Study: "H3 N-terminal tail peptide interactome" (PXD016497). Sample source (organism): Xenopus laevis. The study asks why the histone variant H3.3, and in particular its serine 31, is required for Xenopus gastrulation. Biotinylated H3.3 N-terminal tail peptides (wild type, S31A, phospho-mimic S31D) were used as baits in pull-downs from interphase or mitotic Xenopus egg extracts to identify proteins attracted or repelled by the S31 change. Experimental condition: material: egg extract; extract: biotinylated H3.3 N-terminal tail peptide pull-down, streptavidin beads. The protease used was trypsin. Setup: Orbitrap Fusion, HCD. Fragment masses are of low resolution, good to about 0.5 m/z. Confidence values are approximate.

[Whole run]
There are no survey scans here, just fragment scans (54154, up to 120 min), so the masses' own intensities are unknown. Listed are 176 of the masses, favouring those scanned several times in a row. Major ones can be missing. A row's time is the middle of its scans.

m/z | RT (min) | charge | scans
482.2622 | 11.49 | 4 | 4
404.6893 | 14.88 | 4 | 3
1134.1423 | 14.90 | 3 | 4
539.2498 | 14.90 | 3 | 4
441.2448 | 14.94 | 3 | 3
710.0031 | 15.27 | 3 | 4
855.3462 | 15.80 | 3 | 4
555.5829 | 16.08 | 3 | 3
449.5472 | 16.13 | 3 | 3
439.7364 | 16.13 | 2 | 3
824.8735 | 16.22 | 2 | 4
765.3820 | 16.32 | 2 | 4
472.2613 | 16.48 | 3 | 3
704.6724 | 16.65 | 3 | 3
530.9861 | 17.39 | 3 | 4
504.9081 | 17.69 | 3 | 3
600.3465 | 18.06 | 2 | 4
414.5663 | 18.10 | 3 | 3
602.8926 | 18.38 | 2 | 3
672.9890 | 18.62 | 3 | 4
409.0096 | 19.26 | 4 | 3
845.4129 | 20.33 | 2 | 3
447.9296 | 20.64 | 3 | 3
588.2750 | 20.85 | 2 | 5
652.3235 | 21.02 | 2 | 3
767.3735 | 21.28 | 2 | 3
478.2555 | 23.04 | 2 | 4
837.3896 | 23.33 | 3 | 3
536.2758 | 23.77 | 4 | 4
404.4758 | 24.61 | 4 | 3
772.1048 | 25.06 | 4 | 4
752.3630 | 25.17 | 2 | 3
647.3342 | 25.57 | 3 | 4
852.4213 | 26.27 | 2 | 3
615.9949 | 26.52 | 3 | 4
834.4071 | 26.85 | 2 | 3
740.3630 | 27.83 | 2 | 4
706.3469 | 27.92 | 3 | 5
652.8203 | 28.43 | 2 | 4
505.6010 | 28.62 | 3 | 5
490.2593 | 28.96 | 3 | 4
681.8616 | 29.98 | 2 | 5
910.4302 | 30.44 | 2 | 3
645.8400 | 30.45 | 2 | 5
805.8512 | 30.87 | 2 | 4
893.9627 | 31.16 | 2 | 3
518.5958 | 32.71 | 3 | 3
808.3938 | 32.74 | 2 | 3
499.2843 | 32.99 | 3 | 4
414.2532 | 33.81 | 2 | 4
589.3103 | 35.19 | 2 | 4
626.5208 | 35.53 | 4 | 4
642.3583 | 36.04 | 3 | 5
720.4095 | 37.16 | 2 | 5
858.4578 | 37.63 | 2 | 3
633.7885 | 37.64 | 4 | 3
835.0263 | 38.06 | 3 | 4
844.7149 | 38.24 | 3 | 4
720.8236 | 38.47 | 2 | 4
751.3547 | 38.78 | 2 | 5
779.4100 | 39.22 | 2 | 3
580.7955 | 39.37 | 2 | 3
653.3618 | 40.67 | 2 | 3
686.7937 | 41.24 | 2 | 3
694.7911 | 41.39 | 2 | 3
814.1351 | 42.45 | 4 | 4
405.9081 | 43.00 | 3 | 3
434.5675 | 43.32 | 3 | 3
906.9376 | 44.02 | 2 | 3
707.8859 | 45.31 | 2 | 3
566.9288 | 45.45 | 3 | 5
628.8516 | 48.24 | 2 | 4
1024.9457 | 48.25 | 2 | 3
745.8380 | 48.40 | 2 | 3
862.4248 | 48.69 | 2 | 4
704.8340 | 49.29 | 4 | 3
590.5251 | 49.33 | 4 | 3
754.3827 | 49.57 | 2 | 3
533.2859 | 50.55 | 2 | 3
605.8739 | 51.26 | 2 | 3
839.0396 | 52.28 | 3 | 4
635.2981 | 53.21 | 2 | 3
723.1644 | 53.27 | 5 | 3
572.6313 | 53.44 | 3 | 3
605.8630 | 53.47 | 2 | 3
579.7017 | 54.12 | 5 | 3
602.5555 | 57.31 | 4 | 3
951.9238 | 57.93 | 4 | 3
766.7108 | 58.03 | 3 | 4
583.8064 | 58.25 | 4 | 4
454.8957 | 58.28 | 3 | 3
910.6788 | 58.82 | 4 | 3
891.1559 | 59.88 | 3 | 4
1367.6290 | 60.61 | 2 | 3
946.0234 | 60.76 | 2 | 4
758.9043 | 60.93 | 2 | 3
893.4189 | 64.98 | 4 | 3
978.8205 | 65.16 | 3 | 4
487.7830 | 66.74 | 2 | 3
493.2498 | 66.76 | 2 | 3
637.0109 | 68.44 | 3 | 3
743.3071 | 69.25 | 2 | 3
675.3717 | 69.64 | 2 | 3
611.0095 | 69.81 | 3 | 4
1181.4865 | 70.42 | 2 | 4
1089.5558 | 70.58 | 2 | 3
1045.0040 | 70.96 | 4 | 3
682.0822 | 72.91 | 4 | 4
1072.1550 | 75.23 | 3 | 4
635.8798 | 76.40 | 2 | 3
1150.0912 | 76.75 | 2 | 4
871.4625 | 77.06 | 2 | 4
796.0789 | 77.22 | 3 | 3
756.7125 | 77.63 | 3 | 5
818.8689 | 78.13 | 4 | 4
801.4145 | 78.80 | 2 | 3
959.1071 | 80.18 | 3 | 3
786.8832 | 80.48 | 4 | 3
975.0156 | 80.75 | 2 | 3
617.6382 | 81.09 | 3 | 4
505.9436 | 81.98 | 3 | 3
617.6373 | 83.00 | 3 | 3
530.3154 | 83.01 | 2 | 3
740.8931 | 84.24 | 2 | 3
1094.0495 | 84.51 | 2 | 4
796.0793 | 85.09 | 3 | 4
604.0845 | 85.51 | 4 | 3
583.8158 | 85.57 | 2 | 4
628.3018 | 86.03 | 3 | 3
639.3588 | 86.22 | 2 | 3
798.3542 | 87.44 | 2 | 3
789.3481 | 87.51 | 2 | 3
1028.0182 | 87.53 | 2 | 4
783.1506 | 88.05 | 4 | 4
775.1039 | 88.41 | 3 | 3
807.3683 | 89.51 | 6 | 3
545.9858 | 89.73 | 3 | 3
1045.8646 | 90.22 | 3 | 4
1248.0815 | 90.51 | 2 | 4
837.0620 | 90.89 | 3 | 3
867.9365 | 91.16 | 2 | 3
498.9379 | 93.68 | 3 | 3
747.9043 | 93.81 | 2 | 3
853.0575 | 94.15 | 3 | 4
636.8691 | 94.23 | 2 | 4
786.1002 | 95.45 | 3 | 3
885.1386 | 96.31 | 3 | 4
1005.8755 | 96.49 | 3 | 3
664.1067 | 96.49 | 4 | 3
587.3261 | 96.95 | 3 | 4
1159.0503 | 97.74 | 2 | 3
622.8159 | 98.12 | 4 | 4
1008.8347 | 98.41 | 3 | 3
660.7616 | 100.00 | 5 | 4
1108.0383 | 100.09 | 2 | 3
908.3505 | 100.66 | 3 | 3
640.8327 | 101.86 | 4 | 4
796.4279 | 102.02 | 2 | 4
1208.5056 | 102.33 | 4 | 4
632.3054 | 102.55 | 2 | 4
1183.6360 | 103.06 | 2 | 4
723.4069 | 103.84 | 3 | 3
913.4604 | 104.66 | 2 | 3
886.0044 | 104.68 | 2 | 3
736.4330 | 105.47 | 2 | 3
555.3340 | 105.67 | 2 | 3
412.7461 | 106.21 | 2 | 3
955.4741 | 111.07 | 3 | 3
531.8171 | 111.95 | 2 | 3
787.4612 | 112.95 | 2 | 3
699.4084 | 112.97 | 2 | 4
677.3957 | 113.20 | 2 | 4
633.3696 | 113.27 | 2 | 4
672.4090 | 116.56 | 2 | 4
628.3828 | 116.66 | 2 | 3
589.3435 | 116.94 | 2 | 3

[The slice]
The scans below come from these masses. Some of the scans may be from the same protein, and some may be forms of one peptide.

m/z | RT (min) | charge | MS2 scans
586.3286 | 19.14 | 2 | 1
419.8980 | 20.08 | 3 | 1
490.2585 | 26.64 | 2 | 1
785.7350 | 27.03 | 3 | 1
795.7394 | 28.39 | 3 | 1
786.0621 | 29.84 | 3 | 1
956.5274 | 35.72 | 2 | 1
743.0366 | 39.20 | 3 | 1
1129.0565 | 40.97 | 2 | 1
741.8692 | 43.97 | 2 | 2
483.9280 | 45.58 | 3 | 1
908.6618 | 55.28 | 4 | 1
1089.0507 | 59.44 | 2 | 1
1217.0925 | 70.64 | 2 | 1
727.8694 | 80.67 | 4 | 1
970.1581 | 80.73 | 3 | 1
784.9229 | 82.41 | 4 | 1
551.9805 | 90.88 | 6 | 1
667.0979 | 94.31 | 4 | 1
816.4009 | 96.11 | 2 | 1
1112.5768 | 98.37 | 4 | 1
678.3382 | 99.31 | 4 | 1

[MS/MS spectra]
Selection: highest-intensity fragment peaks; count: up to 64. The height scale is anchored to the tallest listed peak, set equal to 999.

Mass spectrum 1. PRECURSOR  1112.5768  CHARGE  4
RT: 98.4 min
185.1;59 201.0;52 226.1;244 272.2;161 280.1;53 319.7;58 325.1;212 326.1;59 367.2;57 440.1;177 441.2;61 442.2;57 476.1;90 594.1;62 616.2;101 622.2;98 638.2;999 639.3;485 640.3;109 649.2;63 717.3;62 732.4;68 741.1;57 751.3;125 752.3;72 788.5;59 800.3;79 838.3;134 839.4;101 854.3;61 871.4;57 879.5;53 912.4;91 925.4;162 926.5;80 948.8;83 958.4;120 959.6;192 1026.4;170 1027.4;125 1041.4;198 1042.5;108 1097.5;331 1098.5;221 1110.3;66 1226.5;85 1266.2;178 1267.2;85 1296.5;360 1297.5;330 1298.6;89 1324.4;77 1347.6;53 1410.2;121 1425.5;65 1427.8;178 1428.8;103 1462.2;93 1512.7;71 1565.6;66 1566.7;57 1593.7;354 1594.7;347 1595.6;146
Proposed sequence: unknown

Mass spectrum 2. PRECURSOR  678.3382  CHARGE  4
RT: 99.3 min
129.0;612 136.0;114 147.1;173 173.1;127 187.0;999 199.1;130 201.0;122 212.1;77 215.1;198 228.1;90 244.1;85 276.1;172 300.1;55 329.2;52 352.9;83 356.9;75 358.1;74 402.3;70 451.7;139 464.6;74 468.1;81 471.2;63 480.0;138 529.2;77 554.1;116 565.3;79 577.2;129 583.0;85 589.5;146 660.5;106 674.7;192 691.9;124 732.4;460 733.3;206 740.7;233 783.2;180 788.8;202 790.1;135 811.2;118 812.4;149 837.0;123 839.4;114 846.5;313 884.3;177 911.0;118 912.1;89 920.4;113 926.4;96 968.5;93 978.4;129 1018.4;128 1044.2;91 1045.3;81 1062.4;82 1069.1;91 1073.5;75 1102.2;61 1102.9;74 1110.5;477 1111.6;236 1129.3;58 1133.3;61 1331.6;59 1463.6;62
Proposed sequence: DVFKPSTNEDLDELLRVEEGFEK with an M+1 precursor
ID confidence: 0.99
Peak identities: 129.0 y1-H2O, 147.1 y1, 187.0 a2, 212.1 y3++, 215.1 b2, 276.1 y2, 674.7 y11++, 732.4 y12++, 740.7 y19+++, 788.8 y13++, 846.5 y14++, 911.0 y15++, 1018.4 b9 or y17++, 1062.4 y18++, 1110.5 y19++, 1331.6 y11-NH3, 1463.6 y12

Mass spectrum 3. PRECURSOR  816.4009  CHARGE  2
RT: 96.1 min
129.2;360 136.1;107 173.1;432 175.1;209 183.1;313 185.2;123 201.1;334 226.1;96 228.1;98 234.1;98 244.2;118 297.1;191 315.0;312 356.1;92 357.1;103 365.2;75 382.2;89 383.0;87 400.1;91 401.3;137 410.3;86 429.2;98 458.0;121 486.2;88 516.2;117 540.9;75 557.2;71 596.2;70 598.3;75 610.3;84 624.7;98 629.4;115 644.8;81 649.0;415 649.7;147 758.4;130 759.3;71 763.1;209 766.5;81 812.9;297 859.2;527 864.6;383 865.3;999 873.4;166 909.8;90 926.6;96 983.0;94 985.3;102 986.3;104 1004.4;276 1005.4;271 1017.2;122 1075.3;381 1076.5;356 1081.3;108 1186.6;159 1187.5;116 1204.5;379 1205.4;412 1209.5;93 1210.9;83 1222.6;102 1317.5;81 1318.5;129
Proposed sequence: EANIEAMDELDILR
ID confidence: 0.99
Peak identities: 173.1 a2, 175.1 y1, 183.1 b2-H2O, 201.1 b2, 297.1 b3-H2O, 315.0 b3, 400.1 a4, 401.3 y3, 410.3 b4-H2O, 516.2 y4, 557.2 b5, 629.4 y5, 758.4 y6, 873.4 y7, 985.3 b9-H2O, 986.3 b9-NH3, 1004.4 y8, 1075.3 y9, 1204.5 y10, 1317.5 y11

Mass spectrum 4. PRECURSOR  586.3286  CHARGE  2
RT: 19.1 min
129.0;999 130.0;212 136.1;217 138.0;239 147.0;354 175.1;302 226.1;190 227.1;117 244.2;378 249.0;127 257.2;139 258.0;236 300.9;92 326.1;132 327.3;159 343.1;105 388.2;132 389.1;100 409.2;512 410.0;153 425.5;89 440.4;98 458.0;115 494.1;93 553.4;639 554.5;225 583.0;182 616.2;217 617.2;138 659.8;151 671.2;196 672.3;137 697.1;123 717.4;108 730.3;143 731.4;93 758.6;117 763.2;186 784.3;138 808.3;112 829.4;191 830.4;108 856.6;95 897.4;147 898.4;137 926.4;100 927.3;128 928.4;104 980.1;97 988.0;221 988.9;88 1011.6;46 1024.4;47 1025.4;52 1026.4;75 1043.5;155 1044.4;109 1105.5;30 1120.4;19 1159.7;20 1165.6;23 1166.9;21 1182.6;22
Proposed sequence: KDVVNPMIQK
ID confidence: 0.99
Peak identities: 129.0 y1-H2O, 147.0 y1, 226.1 b2-H2O, 244.2 b2, 257.2 y2-H2O, 326.1 b3-NH3, 343.1 b3, 388.2 y3, 616.2 y5, 730.3 y6, 784.3 b7, 829.4 y7, 830.4 y7 isotope, 897.4 b8, 928.4 y8, 1026.4 y9-NH3, 1043.5 y9, 1044.4 y9 isotope

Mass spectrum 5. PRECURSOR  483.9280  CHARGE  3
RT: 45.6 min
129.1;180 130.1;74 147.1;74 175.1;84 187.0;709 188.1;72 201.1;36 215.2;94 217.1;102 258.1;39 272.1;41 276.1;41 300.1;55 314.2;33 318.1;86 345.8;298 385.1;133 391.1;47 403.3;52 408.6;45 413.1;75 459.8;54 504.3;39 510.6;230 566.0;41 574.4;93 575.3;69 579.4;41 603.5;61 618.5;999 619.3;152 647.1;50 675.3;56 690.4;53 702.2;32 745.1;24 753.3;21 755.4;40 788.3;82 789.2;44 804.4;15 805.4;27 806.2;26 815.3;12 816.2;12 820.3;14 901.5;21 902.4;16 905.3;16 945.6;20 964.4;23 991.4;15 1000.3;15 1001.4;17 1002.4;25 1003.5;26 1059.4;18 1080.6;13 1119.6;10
Proposed sequence: TLSETLDVYRPR
ID confidence: 0.99
Peak identities: 175.1 y1, 187.0 a2, 215.2 b2, 272.1 y2, 314.2 b6-H2O++, 345.8 y5++, 459.8 y7++, 504.3 a5, 510.6 y8++, 574.4 y4-NH3, 618.5 y10++, 690.4 y5, 788.3 y6-NH3, 789.2 y6-NH3 isotope, 805.4 y6, 901.5 y7-NH3

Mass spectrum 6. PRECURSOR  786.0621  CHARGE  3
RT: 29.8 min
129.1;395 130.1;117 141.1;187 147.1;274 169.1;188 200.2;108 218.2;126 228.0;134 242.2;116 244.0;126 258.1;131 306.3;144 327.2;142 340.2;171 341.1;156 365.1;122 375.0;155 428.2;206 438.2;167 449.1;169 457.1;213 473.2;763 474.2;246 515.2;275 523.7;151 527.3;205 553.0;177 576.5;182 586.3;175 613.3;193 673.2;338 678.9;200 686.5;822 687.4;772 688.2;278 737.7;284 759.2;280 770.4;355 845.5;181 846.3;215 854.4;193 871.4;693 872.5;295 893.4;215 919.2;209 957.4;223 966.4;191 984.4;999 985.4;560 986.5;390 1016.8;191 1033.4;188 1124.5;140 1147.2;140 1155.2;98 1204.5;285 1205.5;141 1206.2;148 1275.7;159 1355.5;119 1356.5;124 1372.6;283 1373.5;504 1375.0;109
Proposed sequence: KTGSPGAGGTGIPAGNSTGN[+0.9840]SLPASAK
ID confidence: 0.90
Peak identities: 129.1 y1-H2O, 147.1 y1, 218.2 y2, 473.2 y5, 474.2 y5 isotope, 586.3 y6, 673.2 y7, 686.5 y15++, 845.5 y9, 871.4 b11, 872.5 b11 isotope, 966.4 b12-H2O, 984.4 b12, 985.4 b12 isotope, 1033.4 y11, 1204.5 y13, 1205.5 y13 isotope, 1275.7 y14, 1355.5 y15-NH3, 1356.5 y15-NH3 isotope, 1372.6 y15

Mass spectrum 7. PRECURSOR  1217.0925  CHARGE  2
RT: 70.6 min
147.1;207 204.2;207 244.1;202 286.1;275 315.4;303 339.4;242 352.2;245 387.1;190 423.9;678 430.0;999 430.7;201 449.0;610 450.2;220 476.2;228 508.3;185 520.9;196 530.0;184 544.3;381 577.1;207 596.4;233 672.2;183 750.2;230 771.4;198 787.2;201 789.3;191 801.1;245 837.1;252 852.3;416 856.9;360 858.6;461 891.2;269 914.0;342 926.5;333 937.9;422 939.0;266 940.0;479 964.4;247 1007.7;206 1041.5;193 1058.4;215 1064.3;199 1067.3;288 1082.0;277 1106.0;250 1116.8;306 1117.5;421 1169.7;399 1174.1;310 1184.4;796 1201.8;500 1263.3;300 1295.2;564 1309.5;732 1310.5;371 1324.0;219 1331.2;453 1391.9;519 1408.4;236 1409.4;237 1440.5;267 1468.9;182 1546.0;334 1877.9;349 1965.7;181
Proposed sequence: SLGPDSPGGASVVLEQSSYTAPEGK
ID confidence: 0.90
Peak identities: 147.1 y1, 204.2 y2, 430.0 y4, 750.2 b9-H2O, 852.3 y8, 926.5 b11, 1067.3 y10, 1117.5 y23++, 1309.5 y12, 1310.5 y12 isotope, 1408.4 y13, 1409.4 y13 isotope

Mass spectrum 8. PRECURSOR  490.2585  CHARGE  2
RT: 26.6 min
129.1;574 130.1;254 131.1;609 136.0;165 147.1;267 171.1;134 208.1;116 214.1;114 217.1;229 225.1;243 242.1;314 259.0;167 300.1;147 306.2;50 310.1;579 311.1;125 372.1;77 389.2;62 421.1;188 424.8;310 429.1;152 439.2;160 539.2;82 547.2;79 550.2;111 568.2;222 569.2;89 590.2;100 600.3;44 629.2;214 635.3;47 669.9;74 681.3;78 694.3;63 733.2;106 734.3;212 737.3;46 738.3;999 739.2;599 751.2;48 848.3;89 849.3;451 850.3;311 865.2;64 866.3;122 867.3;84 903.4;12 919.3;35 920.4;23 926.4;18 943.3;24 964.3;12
Proposed sequence: LQGIEEYK
ID confidence: 0.99
Peak identities: 129.1 y1-H2O, 136.0 imm. Y, 147.1 y1, 214.1 a2, 225.1 b2-NH3, 242.1 b2, 310.1 y2, 421.1 y3-H2O, 424.8 y7-H2O++, 439.2 y3, 550.2 y4-H2O, 568.2 y4, 569.2 y4 isotope, 681.3 y5, 738.3 y6, 739.2 y6 isotope, 848.3 y7-H2O, 866.3 y7, 867.3 y7 isotope

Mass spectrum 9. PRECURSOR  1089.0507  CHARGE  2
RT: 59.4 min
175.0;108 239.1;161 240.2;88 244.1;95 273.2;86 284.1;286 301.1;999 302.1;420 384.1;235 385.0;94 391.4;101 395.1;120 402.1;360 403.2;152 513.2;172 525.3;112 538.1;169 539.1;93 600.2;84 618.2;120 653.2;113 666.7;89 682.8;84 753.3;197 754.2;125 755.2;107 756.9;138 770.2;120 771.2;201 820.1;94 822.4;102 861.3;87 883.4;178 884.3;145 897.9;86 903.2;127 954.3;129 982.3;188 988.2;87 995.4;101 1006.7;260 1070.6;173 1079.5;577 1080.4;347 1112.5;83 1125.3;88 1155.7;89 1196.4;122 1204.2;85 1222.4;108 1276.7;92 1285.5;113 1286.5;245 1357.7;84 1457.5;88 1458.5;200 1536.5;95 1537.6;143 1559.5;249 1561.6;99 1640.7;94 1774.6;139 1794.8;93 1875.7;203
Proposed sequence: FVHEKEIVAEDDQVFLMK
ID confidence: 0.99
Peak identities: 384.1 b3, 513.2 b4, 538.1 y4, 753.3 b6-NH3, 754.2 b6-NH3 isotope, 770.2 b6, 883.4 b7, 897.9 y15++, 995.4 y8, 1536.5 y13

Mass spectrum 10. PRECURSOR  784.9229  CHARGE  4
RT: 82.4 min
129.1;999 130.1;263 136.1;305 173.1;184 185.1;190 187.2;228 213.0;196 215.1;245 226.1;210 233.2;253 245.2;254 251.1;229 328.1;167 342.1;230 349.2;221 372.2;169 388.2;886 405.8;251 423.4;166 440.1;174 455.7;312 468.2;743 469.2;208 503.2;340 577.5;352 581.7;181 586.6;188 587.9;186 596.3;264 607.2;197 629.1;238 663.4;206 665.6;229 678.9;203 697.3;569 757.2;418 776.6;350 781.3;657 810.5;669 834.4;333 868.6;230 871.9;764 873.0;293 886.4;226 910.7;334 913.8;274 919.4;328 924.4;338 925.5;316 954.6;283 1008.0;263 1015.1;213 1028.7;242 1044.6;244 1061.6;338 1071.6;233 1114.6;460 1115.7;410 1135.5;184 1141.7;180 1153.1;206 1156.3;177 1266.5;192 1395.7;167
Proposed sequence: IGILHENFQTLKPEDTFEDVITKPPVR
ID confidence: 0.99
Peak identities: 349.2 y6++, 405.8 y7++, 468.2 y4, 469.2 y4 isotope, 577.5 b10++ or y10++, 581.7 y15+++, 596.3 y5, 663.4 b6, 697.3 y6, 776.6 b20+++, 810.5 y7, 868.6 b15++ or y22+++, 871.9 y15++, 919.4 b16++, 924.4 b8, 1114.6 b19++, 1266.5 b11

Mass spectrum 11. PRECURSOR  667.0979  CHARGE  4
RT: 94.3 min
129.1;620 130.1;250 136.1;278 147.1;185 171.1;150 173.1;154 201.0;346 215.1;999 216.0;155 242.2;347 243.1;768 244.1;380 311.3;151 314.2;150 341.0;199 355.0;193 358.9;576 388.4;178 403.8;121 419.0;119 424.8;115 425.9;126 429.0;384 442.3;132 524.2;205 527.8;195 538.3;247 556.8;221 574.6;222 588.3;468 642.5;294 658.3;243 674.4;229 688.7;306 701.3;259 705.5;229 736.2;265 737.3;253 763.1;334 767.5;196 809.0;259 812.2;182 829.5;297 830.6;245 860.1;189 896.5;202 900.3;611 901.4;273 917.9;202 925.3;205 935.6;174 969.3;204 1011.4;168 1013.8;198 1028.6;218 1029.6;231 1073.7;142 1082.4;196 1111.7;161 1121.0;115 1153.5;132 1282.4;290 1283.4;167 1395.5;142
Proposed sequence: unknown

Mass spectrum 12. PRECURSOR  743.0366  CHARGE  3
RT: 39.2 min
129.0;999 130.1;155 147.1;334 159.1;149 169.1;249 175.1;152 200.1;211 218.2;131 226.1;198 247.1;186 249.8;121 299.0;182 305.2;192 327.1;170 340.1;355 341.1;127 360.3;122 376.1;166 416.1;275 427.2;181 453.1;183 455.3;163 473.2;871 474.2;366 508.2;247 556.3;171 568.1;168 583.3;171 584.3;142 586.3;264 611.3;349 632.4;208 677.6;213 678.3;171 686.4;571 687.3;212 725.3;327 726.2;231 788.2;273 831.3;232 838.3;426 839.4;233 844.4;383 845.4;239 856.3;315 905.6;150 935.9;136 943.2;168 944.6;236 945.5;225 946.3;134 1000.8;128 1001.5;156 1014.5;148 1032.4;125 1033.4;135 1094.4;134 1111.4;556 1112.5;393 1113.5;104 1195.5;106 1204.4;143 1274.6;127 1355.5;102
Compared with scan 6, this peptide measures about 129.08 Da lighter. Recurring here: that scan's y1, y2, y5 and y6.
Proposed sequence: TGSPGAGGTGIPAGNSTGNSLPASAK
ID confidence: 0.99
Peak identities: 129.0 y1-H2O, 147.1 y1, 159.1 b2, 200.1 y2-H2O, 218.2 y2, 305.2 y3, 376.1 y4, 453.1 b6-H2O, 455.3 y5-H2O, 473.2 y5, 474.2 y5 isotope, 586.3 y6, 686.4 y15++ or b9, 725.3 b10-H2O, 838.3 b11-H2O, 839.4 b11-H2O isotope, 844.4 y9, 845.4 y9 isotope, 856.3 b11, 905.6 y21-H2O++, 943.2 y22++, 1014.5 y11-H2O, 1032.4 y11, 1195.5 b15, 1274.6 y14

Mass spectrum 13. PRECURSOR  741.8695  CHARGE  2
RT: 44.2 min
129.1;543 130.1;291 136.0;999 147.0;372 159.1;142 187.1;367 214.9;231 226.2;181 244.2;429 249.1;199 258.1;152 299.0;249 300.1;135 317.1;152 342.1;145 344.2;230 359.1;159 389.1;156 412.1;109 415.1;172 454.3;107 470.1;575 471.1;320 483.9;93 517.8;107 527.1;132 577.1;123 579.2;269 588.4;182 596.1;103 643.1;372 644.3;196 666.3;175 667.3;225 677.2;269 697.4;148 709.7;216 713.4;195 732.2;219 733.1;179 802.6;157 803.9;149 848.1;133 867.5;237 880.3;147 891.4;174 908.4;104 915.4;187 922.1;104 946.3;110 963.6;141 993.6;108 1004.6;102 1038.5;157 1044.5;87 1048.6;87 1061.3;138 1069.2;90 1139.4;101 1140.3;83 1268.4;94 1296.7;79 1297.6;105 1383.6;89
Proposed sequence: VSGDSEELPVPPEK
ID confidence: 0.98
Peak identities: 129.1 y1-H2O, 147.0 y1, 159.1 a2, 187.1 b2, 226.2 b3-H2O, 244.2 b3, 258.1 y2-H2O, 359.1 b4, 470.1 y4, 666.3 y6, 891.4 y8-NH3, 908.4 y8, 1296.7 y12, 1383.6 y13

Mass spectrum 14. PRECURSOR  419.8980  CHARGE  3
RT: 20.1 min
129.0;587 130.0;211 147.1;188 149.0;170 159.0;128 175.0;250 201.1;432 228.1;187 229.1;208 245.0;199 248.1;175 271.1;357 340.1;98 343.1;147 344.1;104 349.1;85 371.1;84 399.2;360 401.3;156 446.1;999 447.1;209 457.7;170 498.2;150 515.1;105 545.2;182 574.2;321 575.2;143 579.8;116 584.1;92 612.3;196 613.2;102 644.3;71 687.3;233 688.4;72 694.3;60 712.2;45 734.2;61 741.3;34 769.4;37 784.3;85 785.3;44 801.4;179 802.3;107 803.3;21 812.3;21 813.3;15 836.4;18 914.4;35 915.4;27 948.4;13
Proposed sequence: VEDLNLKPSSR
ID confidence: 0.99
Peak identities: 175.0 y1, 201.1 a2, 229.1 b2, 245.0 y2-NH3, 349.1 y3, 401.3 y7++, 446.1 y4, 447.1 y4 isotope, 457.7 y8++, 515.1 y9++, 574.2 y5, 575.2 y5 isotope, 579.8 y10++, 687.3 y6, 688.4 y6 isotope, 784.3 y7-NH3, 785.3 y7-NH3 isotope, 801.4 y7, 802.3 y7 isotope, 812.3 b7, 914.4 y8

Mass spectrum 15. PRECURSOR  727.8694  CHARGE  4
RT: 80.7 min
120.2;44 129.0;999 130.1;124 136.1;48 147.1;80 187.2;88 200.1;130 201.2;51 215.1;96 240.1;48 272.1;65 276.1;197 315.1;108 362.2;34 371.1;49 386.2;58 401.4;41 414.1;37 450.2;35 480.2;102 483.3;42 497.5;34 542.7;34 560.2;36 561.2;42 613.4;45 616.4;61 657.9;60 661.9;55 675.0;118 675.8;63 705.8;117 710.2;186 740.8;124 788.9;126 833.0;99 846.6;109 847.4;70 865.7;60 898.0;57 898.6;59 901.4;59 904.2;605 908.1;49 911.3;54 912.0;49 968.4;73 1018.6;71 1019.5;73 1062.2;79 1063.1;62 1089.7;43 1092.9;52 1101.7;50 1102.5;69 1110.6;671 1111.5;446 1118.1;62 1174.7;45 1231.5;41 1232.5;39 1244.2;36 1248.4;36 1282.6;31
Proposed sequence: AKDVFKPSTNEDLDELLRVEEGFEK
ID confidence: 0.99
Peak identities: 120.2 imm. F, 129.0 y1-H2O, 147.1 y1, 200.1 b2, 276.1 y2, 315.1 b3, 386.2 a4, 414.1 b4, 480.2 y4, 561.2 b5, 675.0 y11++, 740.8 y19+++, 788.9 y13++, 846.6 y14++, 904.2 y23+++, 1018.6 y17++, 1062.2 y18++, 1110.6 y19++, 1174.7 y20++

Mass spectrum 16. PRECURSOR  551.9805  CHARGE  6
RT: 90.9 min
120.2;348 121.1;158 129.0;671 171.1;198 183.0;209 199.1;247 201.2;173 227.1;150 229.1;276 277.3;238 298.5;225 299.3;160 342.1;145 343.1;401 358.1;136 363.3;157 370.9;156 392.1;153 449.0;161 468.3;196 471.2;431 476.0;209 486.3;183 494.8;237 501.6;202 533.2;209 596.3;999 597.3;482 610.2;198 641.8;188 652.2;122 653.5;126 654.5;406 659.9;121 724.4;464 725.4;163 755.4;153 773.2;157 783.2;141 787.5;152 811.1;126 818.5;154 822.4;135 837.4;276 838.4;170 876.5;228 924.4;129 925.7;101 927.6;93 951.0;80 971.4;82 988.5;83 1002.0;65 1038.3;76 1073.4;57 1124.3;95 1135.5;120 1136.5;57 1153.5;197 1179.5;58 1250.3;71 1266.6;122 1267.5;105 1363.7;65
Proposed sequence: IGILHENFQTLKLEDTFEDIIIKPPVRK
ID confidence: 0.90
Peak identities: 120.2 imm. F, 129.0 y1-H2O, 171.1 b2, 476.0 y8++, 596.3 y5, 597.3 y5 isotope, 654.5 y11++, 724.4 y6, 725.4 y6 isotope, 837.4 y7, 838.4 y7 isotope, 876.5 b15++, 924.4 b8, 1135.5 b10-H2O, 1153.5 b10, 1179.5 b20++, 1266.6 b11, 1267.5 b11 isotope

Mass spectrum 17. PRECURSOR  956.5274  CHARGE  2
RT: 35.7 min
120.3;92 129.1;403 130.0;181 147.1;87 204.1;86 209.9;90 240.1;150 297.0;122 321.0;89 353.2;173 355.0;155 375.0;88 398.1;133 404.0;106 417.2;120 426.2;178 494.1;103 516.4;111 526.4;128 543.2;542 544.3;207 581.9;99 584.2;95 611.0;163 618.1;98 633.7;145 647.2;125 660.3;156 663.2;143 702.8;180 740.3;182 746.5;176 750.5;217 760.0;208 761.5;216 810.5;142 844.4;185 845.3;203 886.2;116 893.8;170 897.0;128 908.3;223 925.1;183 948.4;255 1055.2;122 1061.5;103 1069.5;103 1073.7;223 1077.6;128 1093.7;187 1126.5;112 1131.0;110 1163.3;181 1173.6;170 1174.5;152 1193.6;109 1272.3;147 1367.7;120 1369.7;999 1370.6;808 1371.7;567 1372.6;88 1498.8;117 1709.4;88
Proposed sequence: KTGQKPVLTDVQAELER
ID confidence: 0.90
Peak identities: 398.1 b4-NH3, 417.2 y3, 543.2 b5, 544.3 b5 isotope, 844.4 y7, 1173.6 y10, 1174.5 y10 isotope, 1369.7 y12, 1370.6 y12 isotope

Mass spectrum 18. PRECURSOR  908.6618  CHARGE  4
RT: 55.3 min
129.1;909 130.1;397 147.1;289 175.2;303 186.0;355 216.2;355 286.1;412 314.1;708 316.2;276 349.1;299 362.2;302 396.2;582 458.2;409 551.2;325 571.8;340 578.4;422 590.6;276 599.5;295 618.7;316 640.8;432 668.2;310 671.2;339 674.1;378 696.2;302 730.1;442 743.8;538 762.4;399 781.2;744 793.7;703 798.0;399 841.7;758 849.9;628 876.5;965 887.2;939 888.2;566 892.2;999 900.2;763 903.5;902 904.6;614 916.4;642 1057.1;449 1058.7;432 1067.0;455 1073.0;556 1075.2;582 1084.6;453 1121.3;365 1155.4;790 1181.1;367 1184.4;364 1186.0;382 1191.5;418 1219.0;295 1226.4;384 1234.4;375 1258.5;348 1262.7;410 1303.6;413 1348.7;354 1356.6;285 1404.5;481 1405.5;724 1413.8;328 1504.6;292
Proposed sequence: no confident match

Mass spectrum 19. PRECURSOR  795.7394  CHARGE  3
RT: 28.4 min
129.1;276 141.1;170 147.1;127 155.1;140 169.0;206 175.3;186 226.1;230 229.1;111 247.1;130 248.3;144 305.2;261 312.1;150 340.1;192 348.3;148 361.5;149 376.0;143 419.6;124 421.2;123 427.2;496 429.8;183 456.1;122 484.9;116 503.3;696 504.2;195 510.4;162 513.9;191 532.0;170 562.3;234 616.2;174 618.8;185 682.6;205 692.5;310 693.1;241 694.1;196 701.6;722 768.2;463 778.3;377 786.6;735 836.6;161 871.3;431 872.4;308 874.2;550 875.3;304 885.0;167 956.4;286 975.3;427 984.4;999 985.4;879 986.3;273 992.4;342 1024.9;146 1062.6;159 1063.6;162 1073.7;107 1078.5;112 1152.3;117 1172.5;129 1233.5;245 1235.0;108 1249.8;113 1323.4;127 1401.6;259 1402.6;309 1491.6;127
Proposed sequence: KTGSPGAGGTGIPAGNSTGNSLPTSAK
ID confidence: 0.99
Peak identities: 129.1 y1-H2O, 147.1 y1, 305.2 y3, 503.3 y5, 504.2 y5 isotope, 616.2 y6, 692.5 y15-H2O++, 701.6 y15++, 786.6 y17++, 871.3 b11, 872.4 b11 isotope, 874.2 y9, 875.3 y9 isotope, 956.4 a12, 975.3 y10, 984.4 b12, 1062.6 y11, 1078.5 y25++, 1233.5 y13, 1323.4 b16, 1401.6 y15

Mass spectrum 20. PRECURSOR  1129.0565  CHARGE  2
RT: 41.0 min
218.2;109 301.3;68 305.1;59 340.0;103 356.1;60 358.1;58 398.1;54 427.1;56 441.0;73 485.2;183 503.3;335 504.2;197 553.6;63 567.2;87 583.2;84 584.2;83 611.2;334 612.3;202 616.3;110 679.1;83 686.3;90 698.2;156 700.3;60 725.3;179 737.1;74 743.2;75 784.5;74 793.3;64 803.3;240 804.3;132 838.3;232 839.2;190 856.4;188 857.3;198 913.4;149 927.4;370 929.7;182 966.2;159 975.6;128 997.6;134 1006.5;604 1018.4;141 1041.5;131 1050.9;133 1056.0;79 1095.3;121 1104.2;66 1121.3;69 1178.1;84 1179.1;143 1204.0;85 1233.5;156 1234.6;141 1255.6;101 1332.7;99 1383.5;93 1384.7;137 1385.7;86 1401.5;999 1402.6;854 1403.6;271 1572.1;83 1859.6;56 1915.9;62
Compared with scan 19, this peptide measures about 128.10 Da lighter. The peaks in common include that scan's y3, y5, y6, y10, y13 and y15. Shifted by that mass: scan 19's b11 to 743.2 (b10 here), b12 to 856.4 (b11 here).
Proposed sequence: TGSPGAGGTGIPAGNSTGNSLPTSAK
ID confidence: 0.90
Peak identities: 218.2 y2, 305.1 y3, 485.2 y5-H2O, 503.3 y5, 567.2 b8-H2O, 616.3 y6, 686.3 b9, 725.3 b10-H2O, 743.2 b10, 838.3 b11-H2O, 856.4 b11, 857.3 y9-NH3, 929.7 y21++, 975.6 y10, 997.6 y23-H2O++, 1006.5 y23++ or b13-H2O, 1233.5 y13, 1234.6 y13 isotope, 1383.5 b17, 1384.7 y15-NH3, 1385.7 y15-NH3 isotope, 1401.5 y15, 1402.6 y15 isotope

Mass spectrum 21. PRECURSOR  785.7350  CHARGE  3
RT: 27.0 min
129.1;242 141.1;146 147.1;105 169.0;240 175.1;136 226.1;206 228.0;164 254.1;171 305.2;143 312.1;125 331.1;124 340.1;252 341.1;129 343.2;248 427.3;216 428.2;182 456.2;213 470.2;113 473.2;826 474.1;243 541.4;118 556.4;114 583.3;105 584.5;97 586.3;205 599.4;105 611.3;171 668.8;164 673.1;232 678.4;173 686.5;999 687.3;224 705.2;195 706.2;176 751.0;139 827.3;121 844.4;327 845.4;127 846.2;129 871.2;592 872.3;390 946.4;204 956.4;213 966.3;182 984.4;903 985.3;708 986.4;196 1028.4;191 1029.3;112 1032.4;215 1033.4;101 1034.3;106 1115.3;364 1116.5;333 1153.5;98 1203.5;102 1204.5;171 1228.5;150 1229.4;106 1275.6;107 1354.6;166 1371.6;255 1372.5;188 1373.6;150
Relative to scan 6, the neutral mass is about 0.98 Da lighter. Shared peaks include that scan's b11, b12, y1, y5, y6 and y15++.
Proposed sequence: KTGSPGAGGTGIPAGNSTGNSLPASAK
ID confidence: 0.99
Peak identities: 147.1 y1, 305.2 y3, 473.2 y5, 474.1 y5 isotope, 541.4 b13++, 586.3 y6, 686.5 y15++, 827.3 y9-NH3, 844.4 y9, 845.4 y9 isotope, 871.2 b11, 872.3 b11 isotope, 966.3 b12-H2O, 984.4 b12, 985.3 b12 isotope, 1032.4 y11, 1033.4 y11 isotope, 1203.5 y13, 1354.6 y15-NH3, 1371.6 y15, 1372.5 y15 isotope

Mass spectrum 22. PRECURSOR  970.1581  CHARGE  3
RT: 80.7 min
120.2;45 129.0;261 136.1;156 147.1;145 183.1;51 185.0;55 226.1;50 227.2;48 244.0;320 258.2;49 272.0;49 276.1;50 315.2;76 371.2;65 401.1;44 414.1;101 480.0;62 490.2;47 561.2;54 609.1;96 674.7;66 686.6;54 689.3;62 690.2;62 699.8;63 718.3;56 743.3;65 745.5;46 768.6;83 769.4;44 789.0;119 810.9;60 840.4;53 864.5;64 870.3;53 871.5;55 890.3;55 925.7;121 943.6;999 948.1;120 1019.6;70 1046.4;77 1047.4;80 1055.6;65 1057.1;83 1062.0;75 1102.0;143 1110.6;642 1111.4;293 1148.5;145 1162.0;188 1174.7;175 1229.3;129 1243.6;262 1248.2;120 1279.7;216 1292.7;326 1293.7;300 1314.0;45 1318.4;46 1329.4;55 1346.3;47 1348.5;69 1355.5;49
The same neutral mass as scan 15, at another charge and at about the same time. Shared peaks include scan 15's b5, y1, y2, y4, y13++, y18++, y19++ and y20++.
Proposed sequence: AKDVFKPSTNEDLDELLRVEEGFEK
ID confidence: 0.99
Peak identities: 129.0 y1-H2O, 147.1 y1, 258.2 y2-H2O, 276.1 y2, 315.2 b3, 414.1 b4, 480.0 y4, 561.2 b5, 609.1 y5, 689.3 b6, 789.0 y13++, 1062.0 y18++, 1102.0 y19-NH3++ or y19-H2O++, 1110.6 y19++, 1174.7 y20++, 1243.6 b22++, 1248.2 y21++, 1348.5 y11

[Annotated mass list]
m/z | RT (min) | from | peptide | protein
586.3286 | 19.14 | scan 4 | KDVVNPMIQK | rnf113a.S
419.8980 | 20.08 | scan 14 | VEDLNLKPSSR | LOC443656 protein (Q6GNJ0)
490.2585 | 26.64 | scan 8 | LQGIEEYK | dync1li1.L
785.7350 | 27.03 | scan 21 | KTGSPGAGGTGIPAGNSTGNSLPASAK | dync1li1.L
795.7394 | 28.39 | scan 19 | KTGSPGAGGTGIPAGNSTGNSLPTSAK | a variant or close relative of dync1li1.L
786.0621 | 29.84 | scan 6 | KTGSPGAGGTGIPAGNSTGN[+0.9840]SLPASAK | dync1li1.L
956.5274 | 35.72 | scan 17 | KTGQKPVLTDVQAELER | dync1li1.L
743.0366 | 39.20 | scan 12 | TGSPGAGGTGIPAGNSTGNSLPASAK | dync1li1.L
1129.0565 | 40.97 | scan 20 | TGSPGAGGTGIPAGNSTGNSLPTSAK | a variant or close relative of dync1li1.L
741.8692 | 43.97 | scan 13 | VSGDSEELPVPPEK | LOC443656 protein (Q6GNJ0)
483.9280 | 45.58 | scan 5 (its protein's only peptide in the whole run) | TLSETLDVYRPR | ccdc93 (rests on one peptide)
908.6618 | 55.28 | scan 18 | unknown | -
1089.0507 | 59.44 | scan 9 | FVHEKEIVAEDDQVFLMK | dync1li1.L
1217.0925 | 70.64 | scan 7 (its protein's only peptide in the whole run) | SLGPDSPGGASVVLEQSSYTAPEGK | foxi2-b (rests on one peptide)
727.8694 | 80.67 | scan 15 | AKDVFKPSTNEDLDELLRVEEGFEK | LOC443656 protein (Q6GNJ0)
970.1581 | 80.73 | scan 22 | AKDVFKPSTNEDLDELLRVEEGFEK | LOC443656 protein (Q6GNJ0)
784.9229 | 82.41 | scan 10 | IGILHENFQTLKPEDTFEDVITKPPVR | dync1li1.L
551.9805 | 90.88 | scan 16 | IGILHENFQTLKLEDTFEDIIIKPPVRK | a variant or close relative of dync1li1.L
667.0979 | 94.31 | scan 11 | unknown | -
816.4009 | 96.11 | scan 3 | EANIEAMDELDILR | LOC443656 protein (Q6GNJ0)
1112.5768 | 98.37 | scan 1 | unknown | -
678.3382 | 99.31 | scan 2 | DVFKPSTNEDLDELLRVEEGFEK with an M+1 precursor | LOC443656 protein (Q6GNJ0)

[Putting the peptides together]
- Scans 2, 3, 13, 14, 15 and 22: 5 peptides of LOC443656 protein (LOC443656, Q6GNJ0). These scans cover residues 227-237, 297-321, 346-359 and 361-374 of its 390 residues.
- Scans 6, 8, 9, 10, 12, 16, 17, 19, 20 and 21: 9 peptides of Dynein light intermediate chain (dync1li1.L, Q7ZXE7) or of its close relatives.